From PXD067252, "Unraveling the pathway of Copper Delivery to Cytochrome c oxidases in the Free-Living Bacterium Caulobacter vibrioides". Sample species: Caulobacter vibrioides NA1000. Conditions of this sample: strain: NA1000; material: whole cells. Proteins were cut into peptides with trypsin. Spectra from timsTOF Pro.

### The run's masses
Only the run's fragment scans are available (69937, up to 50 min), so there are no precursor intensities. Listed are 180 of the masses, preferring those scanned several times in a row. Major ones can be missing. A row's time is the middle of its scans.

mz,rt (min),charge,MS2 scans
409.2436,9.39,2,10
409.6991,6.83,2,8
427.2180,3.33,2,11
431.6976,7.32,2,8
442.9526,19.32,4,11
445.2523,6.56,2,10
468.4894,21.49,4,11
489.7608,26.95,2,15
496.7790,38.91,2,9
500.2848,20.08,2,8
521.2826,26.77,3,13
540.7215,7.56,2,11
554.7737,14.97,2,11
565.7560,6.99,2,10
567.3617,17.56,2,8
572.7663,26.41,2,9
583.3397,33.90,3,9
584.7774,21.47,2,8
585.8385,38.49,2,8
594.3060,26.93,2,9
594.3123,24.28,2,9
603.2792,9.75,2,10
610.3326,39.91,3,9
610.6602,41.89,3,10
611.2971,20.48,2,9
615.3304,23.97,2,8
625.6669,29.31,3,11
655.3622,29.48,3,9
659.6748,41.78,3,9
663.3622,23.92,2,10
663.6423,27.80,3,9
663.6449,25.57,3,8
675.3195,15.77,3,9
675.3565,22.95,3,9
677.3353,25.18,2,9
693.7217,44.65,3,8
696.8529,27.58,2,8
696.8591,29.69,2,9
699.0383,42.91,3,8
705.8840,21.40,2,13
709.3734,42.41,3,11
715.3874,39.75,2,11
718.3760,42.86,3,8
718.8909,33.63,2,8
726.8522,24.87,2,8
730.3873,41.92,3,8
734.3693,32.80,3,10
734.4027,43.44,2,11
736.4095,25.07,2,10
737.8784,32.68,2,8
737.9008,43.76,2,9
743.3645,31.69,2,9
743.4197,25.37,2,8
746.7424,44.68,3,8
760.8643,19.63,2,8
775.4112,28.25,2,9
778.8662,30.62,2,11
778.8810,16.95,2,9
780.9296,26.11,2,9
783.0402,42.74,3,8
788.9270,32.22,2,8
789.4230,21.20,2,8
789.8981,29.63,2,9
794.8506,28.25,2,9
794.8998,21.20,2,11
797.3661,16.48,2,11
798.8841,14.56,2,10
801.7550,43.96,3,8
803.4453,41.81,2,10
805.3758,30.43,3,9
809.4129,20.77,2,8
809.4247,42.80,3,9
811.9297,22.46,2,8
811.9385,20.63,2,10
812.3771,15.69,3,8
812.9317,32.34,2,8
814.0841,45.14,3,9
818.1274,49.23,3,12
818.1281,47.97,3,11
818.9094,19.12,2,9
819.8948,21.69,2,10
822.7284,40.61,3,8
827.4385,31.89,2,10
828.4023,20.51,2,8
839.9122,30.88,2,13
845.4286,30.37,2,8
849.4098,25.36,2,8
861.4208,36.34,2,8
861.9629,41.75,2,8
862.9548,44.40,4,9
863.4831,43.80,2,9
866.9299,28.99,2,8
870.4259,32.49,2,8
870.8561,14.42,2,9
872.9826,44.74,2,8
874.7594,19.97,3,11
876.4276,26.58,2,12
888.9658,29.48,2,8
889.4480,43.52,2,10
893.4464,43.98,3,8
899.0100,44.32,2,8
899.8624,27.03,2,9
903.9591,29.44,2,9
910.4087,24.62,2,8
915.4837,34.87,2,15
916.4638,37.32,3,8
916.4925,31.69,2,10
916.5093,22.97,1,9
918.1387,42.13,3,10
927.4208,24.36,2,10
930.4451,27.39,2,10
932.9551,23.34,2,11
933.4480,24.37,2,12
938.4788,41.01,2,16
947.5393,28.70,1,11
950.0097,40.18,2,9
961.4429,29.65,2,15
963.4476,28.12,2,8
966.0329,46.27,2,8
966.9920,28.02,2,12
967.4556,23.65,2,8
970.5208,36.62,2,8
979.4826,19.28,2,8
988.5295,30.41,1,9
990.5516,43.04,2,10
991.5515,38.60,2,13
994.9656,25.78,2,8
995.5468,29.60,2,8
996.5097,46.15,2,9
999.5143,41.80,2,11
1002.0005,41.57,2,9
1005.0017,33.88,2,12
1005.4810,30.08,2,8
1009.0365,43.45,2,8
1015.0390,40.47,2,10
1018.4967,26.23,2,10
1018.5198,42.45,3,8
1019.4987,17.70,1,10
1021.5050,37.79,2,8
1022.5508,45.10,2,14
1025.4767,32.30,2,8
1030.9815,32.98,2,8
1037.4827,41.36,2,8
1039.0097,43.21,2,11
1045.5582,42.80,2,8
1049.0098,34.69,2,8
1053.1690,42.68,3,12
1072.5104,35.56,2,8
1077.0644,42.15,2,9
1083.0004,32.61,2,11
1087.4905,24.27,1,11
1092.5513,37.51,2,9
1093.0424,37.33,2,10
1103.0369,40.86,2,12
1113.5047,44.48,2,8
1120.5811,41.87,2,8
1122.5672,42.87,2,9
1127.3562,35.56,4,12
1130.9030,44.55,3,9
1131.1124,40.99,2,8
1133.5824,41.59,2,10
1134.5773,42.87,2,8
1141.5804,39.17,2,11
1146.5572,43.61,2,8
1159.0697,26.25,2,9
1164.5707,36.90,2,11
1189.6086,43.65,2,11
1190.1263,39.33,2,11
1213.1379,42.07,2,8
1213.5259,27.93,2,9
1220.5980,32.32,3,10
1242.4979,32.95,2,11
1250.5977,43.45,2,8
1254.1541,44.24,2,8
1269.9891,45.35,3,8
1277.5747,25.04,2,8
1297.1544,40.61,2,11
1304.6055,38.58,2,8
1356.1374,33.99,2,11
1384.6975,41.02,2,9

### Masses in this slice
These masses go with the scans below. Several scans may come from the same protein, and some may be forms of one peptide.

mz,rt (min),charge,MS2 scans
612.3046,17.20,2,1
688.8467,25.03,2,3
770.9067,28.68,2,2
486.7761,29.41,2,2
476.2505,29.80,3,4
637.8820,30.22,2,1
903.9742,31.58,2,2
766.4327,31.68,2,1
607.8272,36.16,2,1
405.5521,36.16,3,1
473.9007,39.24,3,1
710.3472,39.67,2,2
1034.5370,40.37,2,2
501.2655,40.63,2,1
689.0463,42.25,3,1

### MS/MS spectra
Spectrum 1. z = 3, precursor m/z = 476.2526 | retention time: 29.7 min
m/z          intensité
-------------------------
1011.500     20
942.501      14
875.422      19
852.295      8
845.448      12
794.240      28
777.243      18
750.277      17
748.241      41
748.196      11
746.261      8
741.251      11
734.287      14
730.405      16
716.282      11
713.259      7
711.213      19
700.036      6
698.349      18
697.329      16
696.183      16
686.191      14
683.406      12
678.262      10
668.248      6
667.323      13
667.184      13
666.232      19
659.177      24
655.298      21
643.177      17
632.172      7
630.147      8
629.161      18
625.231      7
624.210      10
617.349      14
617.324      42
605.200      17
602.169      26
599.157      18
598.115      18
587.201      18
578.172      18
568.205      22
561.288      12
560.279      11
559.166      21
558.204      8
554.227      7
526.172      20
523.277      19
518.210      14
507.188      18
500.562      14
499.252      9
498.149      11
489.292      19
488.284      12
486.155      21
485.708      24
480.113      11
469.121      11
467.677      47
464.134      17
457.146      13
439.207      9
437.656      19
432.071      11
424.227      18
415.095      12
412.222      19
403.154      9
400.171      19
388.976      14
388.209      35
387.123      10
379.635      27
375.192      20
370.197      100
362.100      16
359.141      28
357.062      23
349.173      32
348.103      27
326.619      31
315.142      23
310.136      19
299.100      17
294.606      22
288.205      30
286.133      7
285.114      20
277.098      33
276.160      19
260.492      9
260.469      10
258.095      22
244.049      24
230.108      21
Rank 1: HHLPPDLEAEIR
Confidence: high, 99%
Protein: Phosphoenolpyruvate carboxylase (ppc, Q9A871)
Peak assignments: 288.21 y2, 488.28 y4, 617.32 y5, 730.41 y6, 845.45 y7, 942.50 y8, 388.21 b3, 697.33 b6, 349.17 b6++, 370.20 b3-H2O

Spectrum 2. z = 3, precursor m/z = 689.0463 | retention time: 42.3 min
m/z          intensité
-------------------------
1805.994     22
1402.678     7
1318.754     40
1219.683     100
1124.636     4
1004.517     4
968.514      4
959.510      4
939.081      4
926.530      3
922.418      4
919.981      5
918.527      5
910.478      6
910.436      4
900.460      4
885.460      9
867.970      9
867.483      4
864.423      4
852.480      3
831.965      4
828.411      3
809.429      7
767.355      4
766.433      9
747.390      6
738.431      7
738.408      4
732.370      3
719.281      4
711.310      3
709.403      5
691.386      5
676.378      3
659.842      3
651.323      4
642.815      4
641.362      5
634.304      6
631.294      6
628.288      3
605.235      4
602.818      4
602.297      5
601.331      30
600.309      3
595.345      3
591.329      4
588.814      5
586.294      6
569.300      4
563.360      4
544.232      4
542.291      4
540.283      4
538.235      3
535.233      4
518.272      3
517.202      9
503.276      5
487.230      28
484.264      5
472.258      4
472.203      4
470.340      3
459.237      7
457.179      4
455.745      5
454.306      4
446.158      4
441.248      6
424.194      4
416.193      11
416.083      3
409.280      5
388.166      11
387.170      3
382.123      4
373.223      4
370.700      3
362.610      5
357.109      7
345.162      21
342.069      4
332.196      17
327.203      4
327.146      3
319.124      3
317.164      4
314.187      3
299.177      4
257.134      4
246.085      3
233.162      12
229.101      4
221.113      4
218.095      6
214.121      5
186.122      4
Rank 1: IFAAMNVVPVLTAHPTEVR
Confidence: high, 99%
Protein: Phosphoenolpyruvate carboxylase (ppc, Q9A871)
Peak assignments: 601.33 y5, 809.43 y7, 910.48 y8, 455.75 y8++, 1219.68 y11, 1318.75 y12, 709.40 y13++, 766.43 y14++, 867.48 y16++, 332.20 b3, 747.39 b7, 831.97 b16++, 503.28 y9-H2O++, 314.19 b3-H2O, 631.29 b6-NH3, 233.16 a2, 345.16 MNV internal, 388.17 AAMN internal, 409.28 VPVL internal

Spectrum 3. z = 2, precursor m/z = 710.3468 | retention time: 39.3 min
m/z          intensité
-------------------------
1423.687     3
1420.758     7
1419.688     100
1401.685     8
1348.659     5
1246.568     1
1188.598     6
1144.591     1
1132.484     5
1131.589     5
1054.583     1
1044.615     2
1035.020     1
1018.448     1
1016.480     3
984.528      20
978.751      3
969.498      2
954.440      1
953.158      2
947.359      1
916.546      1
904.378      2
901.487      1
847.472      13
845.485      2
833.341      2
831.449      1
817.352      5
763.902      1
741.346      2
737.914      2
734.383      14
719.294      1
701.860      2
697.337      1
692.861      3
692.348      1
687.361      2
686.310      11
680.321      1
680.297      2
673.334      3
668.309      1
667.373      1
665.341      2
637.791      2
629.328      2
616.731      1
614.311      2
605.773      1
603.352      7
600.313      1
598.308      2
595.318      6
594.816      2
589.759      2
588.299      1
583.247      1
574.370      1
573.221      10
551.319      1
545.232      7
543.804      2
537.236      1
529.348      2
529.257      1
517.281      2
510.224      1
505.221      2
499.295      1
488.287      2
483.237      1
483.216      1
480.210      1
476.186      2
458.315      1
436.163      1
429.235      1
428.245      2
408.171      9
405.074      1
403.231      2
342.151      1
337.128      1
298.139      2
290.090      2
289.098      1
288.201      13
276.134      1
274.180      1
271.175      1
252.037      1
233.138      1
Rank 1: AC(+57.02)GFHLMSLDLR
Confidence: high, 99%
Protein: Phosphoenolpyruvate carboxylase (ppc, Q9A871)
Peak assignments: 288.20 y2, 403.23 y3, 603.35 y5, 734.38 y6, 847.47 y7, 984.53 y8, 1131.59 y9, 1188.60 y10, 594.82 y10++, 1348.66 y11, 289.10 b3, 436.16 b4, 573.22 b5, 686.31 b6, 817.35 b7, 904.38 b8, 1132.48 b10, 271.18 y2-NH3, 499.30 y4-NH3, 668.31 b6-H2O, 408.17 a4, 545.23 a5, 1419.69 parent, 429.24 SLDL internal, 529.26 FHLM internal

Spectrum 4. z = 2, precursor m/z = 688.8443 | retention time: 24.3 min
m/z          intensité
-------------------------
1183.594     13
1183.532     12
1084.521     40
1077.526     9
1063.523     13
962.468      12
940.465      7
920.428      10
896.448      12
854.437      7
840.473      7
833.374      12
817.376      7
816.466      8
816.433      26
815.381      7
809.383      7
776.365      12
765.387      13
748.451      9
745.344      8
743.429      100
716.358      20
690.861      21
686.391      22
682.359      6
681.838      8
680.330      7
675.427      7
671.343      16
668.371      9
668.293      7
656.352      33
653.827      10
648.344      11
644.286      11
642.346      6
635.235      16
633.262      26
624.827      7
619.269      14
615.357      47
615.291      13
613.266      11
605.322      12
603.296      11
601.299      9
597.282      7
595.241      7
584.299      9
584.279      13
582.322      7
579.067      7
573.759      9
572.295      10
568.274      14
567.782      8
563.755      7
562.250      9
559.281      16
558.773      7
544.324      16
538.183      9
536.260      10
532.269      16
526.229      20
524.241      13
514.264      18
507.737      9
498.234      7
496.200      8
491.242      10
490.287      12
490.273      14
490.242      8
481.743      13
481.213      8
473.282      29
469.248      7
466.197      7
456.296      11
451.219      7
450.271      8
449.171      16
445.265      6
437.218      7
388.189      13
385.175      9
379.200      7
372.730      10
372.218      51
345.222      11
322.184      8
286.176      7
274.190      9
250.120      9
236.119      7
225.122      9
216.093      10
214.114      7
Rank 1: ELATM(+15.99)EAAAQAVR
Confidence: high, 99%
Protein: Phosphoenolpyruvate carboxylase (ppc, Q9A871)
Peak assignments: 274.19 y2, 345.22 y3, 473.28 y4, 544.32 y5, 615.36 y6, 686.39 y7, 962.47 y9, 481.74 y9++, 1063.52 y10, 532.27 y10++, 567.78 y11++, 562.25 b5, 833.37 b8, 558.77 y11-H2O++, 225.12 b2-H2O, 286.18 a3, 680.33 parent-NH3++

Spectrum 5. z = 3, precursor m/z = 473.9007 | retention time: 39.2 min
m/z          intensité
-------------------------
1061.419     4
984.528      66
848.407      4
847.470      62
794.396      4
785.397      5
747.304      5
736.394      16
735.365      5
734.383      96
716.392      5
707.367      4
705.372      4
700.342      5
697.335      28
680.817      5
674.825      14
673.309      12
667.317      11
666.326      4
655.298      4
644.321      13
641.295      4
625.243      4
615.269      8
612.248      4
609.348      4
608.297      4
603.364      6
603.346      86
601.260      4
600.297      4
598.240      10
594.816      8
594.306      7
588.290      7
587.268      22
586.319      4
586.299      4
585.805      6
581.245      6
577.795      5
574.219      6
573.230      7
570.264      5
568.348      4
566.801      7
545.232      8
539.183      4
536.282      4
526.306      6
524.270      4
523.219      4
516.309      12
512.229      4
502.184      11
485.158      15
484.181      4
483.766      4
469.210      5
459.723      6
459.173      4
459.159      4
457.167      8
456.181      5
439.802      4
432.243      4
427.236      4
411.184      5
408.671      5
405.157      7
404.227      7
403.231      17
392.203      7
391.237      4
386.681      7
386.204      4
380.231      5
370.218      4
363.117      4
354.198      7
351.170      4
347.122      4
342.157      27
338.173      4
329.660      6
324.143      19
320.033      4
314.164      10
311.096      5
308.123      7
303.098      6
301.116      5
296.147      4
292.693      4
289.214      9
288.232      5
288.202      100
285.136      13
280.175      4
The same neutral mass as scan 3, in a different charge state and at about the same time. Shared peaks include scan 3's b5, y2, y3, y5, y6, y7, y8 and y10++.
Rank 1: AC(+57.02)GFHLMSLDLR
Confidence: high, 99%
Protein: Phosphoenolpyruvate carboxylase (ppc, Q9A871)
Peak assignments: 288.20 y2, 403.23 y3, 516.31 y4, 603.35 y5, 734.38 y6, 847.47 y7, 984.53 y8, 594.82 y10++, 674.83 y11++, 573.23 b5, 386.20 y3-NH3, 586.32 y5-NH3, 483.77 y8-H2O++, 585.81 y10-H2O++, 586.30 y10-NH3++, 666.33 y11-NH3++, 545.23 a5, 285.14 FH internal, 342.16 GFH internal, 502.18 C(+57.02)GFH internal

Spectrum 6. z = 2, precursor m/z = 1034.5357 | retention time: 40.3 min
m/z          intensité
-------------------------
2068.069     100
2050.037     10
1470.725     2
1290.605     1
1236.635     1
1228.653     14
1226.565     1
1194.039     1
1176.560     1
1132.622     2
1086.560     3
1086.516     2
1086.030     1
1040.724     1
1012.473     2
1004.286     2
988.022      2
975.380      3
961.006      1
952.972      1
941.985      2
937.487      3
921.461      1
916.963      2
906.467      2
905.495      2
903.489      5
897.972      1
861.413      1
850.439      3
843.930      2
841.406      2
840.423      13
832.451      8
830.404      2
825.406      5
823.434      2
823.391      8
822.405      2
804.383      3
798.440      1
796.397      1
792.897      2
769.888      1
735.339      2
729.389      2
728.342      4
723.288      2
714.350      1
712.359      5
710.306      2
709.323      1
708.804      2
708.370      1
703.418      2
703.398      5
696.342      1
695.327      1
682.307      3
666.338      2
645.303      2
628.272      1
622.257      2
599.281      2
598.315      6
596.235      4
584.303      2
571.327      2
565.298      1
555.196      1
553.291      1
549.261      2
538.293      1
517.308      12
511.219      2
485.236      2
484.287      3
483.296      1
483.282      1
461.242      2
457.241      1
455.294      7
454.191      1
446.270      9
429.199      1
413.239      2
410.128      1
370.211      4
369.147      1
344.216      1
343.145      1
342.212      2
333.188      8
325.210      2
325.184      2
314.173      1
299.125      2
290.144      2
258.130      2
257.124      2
Rank 1: GGAALLDNQPDLAESVALASR
Confidence: high, 99%
Protein: Phosphoenolpyruvate carboxylase (ppc, Q9A871)
Peak assignments: 333.19 y3, 446.27 y4, 517.31 y5, 703.42 y7, 832.45 y8, 903.49 y9, 1228.65 y12, 906.47 y17++, 941.99 y18++, 257.12 b4, 370.21 b5, 483.30 b6, 598.32 b7, 712.36 b8, 840.42 b9, 937.49 b10, 1236.64 b13, 897.97 y17-NH3++, 695.33 b8-NH3, 822.41 b9-H2O, 823.39 b9-NH3, 342.21 a5, 2068.07 parent, 314.17 LAE internal, 413.24 ALLD internal, 429.20 DLAE internal

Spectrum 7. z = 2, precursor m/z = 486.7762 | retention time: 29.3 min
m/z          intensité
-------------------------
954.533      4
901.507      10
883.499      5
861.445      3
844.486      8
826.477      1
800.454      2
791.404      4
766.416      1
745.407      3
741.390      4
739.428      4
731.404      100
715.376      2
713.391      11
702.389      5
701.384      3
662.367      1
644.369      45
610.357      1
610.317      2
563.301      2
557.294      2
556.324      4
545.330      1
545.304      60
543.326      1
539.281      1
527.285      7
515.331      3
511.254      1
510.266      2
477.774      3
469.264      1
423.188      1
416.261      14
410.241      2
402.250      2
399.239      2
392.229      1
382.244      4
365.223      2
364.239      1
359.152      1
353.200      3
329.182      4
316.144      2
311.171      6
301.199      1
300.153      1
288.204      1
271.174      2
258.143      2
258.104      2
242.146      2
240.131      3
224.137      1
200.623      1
Rank 1: AGLSVEQLR
Confidence: high, 99%
Protein: Phosphoenolpyruvate carboxylase (ppc, Q9A871)
Peak assignments: 288.20 y2, 416.26 y3, 545.30 y4, 644.37 y5, 731.40 y6, 844.49 y7, 901.51 y8, 242.15 b3, 329.18 b4, 557.29 b6, 271.17 y2-NH3, 399.24 y3-NH3, 527.29 y4-H2O, 713.39 y6-H2O, 826.48 y7-H2O, 883.50 y8-H2O, 224.14 b3-H2O, 311.17 b4-H2O, 410.24 b5-H2O, 539.28 b6-H2O, 477.77 parent-H2O++, 258.14 GLS internal

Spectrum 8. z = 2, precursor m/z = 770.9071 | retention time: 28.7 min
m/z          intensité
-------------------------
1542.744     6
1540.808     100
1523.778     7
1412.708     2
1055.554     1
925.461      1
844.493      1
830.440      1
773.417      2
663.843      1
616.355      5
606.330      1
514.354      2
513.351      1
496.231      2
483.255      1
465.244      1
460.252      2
Rank 1: NPALSIDVDRPTSR
Confidence: fairly high, 90%
Protein: Phosphoenolpyruvate carboxylase (ppc, Q9A871)
Peak assignments: 460.25 y4, 616.36 y5, 830.44 y7, 483.26 b5, 925.46 b9, 465.24 b5-H2O, 1540.81 parent

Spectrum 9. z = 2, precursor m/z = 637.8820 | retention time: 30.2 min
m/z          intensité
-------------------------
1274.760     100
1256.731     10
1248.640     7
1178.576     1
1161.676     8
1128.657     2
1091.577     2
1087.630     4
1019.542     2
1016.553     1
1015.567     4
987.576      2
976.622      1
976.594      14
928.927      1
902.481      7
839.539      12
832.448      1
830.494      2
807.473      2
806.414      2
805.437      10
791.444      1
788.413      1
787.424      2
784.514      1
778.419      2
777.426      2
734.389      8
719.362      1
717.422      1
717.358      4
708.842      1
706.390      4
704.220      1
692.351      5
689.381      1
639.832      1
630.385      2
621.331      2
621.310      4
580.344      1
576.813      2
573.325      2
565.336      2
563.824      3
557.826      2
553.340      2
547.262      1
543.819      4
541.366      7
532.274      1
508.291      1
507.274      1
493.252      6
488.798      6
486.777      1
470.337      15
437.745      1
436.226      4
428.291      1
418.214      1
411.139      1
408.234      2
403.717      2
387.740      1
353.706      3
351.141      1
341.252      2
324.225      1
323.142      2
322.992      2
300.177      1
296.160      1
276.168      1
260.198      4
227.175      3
Rank 1: IGQHGQLAPLLK
Confidence: high, 99%
Protein: Phosphoenolpyruvate carboxylase (ppc, Q9A871)
Peak assignments: 260.20 y2, 470.34 y4, 541.37 y5, 839.54 y8, 976.59 y9, 488.80 y9++, 1161.68 y11, 436.23 b4, 493.25 b5, 621.31 b6, 734.39 b7, 805.44 b8, 902.48 b9, 1015.57 b10, 508.29 b10++, 1128.66 b11, 1087.63 y10-NH3, 418.21 b4-H2O, 717.36 b7-NH3, 787.42 b8-H2O, 788.41 b8-NH3, 408.23 a4, 987.58 a10, 1274.76 parent

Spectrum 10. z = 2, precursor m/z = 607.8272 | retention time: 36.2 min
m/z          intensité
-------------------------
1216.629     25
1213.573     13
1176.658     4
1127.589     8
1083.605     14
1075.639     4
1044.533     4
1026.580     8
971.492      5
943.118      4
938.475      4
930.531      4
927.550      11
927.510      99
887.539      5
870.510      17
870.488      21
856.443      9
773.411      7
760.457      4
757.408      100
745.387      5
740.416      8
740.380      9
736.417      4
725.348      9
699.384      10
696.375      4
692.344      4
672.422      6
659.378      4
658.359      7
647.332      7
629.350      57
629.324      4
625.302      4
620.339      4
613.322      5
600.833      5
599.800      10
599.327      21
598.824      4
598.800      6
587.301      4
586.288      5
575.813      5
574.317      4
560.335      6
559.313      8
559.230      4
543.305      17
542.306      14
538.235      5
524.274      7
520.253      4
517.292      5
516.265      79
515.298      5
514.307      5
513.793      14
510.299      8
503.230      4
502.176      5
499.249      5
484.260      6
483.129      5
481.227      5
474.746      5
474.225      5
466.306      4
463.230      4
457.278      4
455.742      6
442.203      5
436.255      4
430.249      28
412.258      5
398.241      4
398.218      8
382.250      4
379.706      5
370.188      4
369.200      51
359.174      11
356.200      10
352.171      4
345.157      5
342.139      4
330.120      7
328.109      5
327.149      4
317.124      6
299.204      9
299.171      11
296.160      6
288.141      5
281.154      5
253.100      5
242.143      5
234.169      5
Rank 1: MGVGLQLFHGR
Confidence: high, 99%
Protein: Phosphoenolpyruvate carboxylase (ppc, Q9A871)
Peak assignments: 369.20 y3, 516.27 y4, 629.35 y5, 757.41 y6, 870.49 y7, 927.51 y8, 1026.58 y9, 513.79 y9++, 1083.61 y10, 542.31 y10++, 288.14 b3, 345.16 b4, 699.38 b7, 352.17 y3-NH3, 740.38 y6-NH3, 455.74 y8-NH3++, 327.15 b4-H2O, 598.82 parent-H2O++, 299.17 GLQ internal, 398.22 LFH internal, 398.24 VGLQ internal

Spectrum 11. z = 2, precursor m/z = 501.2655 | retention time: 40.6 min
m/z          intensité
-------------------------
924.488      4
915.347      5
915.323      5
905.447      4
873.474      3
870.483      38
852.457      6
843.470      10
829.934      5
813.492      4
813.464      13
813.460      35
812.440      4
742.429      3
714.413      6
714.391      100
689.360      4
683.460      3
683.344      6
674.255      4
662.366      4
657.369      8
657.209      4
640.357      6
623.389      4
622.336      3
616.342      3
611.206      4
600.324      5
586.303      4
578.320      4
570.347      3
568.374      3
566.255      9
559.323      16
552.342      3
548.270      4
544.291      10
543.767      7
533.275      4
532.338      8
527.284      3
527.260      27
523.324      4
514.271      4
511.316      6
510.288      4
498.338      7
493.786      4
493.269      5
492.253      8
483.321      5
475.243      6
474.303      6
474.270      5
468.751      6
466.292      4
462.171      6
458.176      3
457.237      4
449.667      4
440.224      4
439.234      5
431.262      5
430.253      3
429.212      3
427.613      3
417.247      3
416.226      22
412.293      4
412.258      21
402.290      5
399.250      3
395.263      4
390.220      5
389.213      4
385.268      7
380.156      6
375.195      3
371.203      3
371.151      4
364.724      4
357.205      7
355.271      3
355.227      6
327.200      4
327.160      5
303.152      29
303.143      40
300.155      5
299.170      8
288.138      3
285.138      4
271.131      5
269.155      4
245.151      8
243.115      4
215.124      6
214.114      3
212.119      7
Against scan 10, the neutral mass is about 213.12 Da lighter. Shared peaks include that scan's b3. Shifted by that mass: scan 10's y4 to 303.14 (y2 here), y5 to 416.23 (y3 here), y6 to 544.29 (y4 here), y7 to 657.37 (y5 here), y8 to 714.39 (y6 here).
Rank 1: MGVGLQLFH
Confidence: high, 99%
Protein: Phosphoenolpyruvate carboxylase (ppc, Q9A871)
Peak assignments: 303.14 y2, 416.23 y3, 544.29 y4, 657.37 y5, 714.39 y6, 813.46 y7, 870.48 y8, 288.14 b3, 586.30 b6, 527.26 y4-NH3, 492.25 parent-H2O++, 299.17 GLQ internal, 327.20 GVGL internal

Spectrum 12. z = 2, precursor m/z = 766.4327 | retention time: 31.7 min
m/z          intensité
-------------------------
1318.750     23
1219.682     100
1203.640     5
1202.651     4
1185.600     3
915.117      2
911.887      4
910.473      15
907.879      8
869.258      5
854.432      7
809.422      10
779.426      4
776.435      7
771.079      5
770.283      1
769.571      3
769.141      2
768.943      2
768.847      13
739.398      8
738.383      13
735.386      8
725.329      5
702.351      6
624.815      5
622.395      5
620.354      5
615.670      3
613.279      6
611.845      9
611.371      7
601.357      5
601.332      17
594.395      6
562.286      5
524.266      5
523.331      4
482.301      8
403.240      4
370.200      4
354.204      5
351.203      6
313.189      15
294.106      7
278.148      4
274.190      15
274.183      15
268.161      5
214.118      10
Relative to scan 2, the neutral mass is about 533.27 Da lighter. Recurring here: that scan's y5, y7, y8, y11 and y12. Moved by the same mass: scan 2's b7 to 214.12 (b2 here).
Rank 1: NVVPVLTAHPTEVR
Confidence: high, 99%
Protein: Phosphoenolpyruvate carboxylase (ppc, Q9A871)
Peak assignments: 274.19 y2, 601.33 y5, 738.38 y6, 809.42 y7, 910.47 y8, 1219.68 y11, 1318.75 y12, 214.12 b2, 313.19 b3, 622.40 b6, 1202.65 y11-NH3, 594.40 a6, 482.30 PVLTA internal

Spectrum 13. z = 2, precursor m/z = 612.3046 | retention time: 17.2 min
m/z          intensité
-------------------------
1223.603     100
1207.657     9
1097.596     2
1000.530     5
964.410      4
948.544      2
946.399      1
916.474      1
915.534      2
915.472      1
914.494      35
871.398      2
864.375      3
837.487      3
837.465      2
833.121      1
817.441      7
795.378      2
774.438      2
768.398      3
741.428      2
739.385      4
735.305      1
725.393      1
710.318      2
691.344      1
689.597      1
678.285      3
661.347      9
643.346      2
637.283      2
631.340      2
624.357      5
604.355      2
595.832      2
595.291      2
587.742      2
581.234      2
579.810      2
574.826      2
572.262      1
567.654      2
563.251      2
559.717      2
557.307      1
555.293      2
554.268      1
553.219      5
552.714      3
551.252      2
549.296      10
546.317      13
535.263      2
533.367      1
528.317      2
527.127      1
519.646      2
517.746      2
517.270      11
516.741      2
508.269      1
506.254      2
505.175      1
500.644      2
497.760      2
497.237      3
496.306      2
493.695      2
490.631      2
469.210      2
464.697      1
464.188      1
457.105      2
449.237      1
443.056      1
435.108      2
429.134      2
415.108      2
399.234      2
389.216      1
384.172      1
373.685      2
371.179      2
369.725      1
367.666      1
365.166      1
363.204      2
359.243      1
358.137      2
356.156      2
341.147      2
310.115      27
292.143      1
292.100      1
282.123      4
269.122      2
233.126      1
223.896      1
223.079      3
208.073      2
Rank 1: DGHPGVN(+0.98)GQTLK
Confidence: high, 99%
Protein: Phosphoenolpyruvate carboxylase (ppc, Q9A871)
Peak assignments: 661.35 y6, 817.44 y8, 914.49 y9, 310.12 b3, 464.19 b5, 563.25 b6, 678.29 b7, 735.31 b8, 964.41 b10, 528.32 y5-H2O, 643.35 y6-H2O, 449.24 y9-NH3++, 517.27 y10-H2O++, 292.10 b3-H2O, 946.40 b10-H2O, 282.12 a3, 535.26 a6, 1223.60 parent

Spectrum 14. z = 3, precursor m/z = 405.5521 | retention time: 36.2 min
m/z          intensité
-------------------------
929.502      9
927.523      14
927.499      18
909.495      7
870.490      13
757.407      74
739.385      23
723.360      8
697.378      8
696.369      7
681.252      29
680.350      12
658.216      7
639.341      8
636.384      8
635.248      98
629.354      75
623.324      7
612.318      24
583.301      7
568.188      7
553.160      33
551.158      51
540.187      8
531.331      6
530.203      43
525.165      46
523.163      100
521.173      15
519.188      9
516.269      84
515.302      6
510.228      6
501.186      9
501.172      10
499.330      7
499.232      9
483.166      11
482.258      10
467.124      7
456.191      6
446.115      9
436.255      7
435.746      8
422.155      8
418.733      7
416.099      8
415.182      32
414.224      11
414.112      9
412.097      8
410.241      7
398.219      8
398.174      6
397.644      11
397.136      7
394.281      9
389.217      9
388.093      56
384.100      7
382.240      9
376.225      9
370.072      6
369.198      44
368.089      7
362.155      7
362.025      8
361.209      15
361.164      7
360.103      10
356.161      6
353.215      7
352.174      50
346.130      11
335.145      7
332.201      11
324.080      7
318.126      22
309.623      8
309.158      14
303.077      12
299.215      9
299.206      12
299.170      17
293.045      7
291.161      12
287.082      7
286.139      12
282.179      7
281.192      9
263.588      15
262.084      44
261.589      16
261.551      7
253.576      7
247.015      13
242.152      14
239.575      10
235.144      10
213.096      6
The same neutral mass as scan 10, in a different charge state and at about the same time. Recurring here: scan 10's y3, y4, y5, y6, y7 and y8.
Rank 1: MGVGLQLFHGR
Confidence: high, 99%
Protein: Phosphoenolpyruvate carboxylase (ppc, Q9A871)
Peak assignments: 369.20 y3, 516.27 y4, 629.35 y5, 757.41 y6, 870.49 y7, 435.75 y7++, 927.52 y8, 352.17 y3-NH3, 499.23 y4-NH3, 612.32 y5-NH3, 299.17 GLQ internal, 389.22 QLF internal, 398.22 LFH internal

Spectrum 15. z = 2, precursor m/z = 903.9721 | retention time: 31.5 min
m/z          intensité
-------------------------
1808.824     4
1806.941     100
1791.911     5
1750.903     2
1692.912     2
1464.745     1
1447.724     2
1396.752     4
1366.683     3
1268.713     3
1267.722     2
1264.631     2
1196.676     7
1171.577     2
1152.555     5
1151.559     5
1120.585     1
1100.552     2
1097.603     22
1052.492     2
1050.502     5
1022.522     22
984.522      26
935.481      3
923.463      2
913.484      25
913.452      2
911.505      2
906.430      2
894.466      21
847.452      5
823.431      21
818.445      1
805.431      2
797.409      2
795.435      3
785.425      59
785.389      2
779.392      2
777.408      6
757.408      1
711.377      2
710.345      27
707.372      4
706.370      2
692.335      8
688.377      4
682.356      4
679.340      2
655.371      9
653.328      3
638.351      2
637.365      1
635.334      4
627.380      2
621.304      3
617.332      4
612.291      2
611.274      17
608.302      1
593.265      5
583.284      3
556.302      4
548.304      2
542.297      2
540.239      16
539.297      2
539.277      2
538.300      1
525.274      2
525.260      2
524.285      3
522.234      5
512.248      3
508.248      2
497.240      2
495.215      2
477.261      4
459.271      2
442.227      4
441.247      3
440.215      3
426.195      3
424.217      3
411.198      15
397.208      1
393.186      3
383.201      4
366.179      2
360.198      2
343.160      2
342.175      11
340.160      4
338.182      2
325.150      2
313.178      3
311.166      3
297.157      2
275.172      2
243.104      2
Rank 1: GGGPAAEAVLAQPAGTVQGR
Confidence: high, 99%
Protein: Phosphoenolpyruvate carboxylase (ppc, Q9A871)
Peak assignments: 360.20 y3, 459.27 y4, 617.33 y6, 688.38 y7, 785.43 y8, 913.48 y9, 984.52 y10, 1097.60 y11, 1196.68 y12, 1267.72 y13, 1396.75 y14, 818.45 y17++, 1692.91 y18, 340.16 b5, 411.20 b6, 540.24 b7, 611.27 b8, 710.35 b9, 823.43 b10, 894.47 b11, 1022.52 b12, 542.30 y5-H2O, 393.19 b6-H2O, 522.23 b7-H2O, 593.27 b8-H2O, 692.34 b9-H2O, 383.20 a6, 512.25 a7, 583.28 a8, 795.44 a10, 1806.94 parent, 297.16 AQP internal, 343.16 AAEA internal, 440.22 PAAEA internal
Probable co-eluting peptide: VNGAVTITDSAAASATTAGK, charge 2, m/z 903.46; its peaks: 275.17 y3, 342.18 b4, 441.25 b5, 548.30 y6, 635.33 y7, 706.37 y8, 777.41 y9, 935.48 y11, 1050.50 y12, 1100.55 b12, 1151.56 y13, 1264.63 y14, 1464.75 y16

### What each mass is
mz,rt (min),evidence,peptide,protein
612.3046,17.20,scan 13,DGHPGVN(+0.98)GQTLK,ppc
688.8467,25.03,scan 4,ELATM(+15.99)EAAAQAVR,ppc
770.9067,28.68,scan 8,NPALSIDVDRPTSR,ppc
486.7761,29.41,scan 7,AGLSVEQLR,ppc
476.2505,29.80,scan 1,HHLPPDLEAEIR,ppc
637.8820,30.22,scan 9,IGQHGQLAPLLK,ppc
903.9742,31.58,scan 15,GGGPAAEAVLAQPAGTVQGR,ppc
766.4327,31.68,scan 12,NVVPVLTAHPTEVR,ppc
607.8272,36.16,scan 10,MGVGLQLFHGR,ppc
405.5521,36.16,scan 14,MGVGLQLFHGR,ppc
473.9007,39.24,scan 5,AC(+57.02)GFHLMSLDLR,ppc
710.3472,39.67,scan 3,AC(+57.02)GFHLMSLDLR,ppc
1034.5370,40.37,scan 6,GGAALLDNQPDLAESVALASR,ppc
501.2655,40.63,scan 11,MGVGLQLFH,ppc
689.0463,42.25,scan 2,IFAAMNVVPVLTAHPTEVR,ppc

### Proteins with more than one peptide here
- Scans 1, 2, 3, 4, 5, 6, 7, 8, 9, 10, 11, 12, 13, 14 and 15: 13 peptides of Phosphoenolpyruvate carboxylase (ppc, Q9A871). These scans cover residues 3-16, 138-156, 176-187, 240-251, 261-272, 403-414, 473-485, 603-613, 620-639, 773-781 and 845-865 of its 909 residues.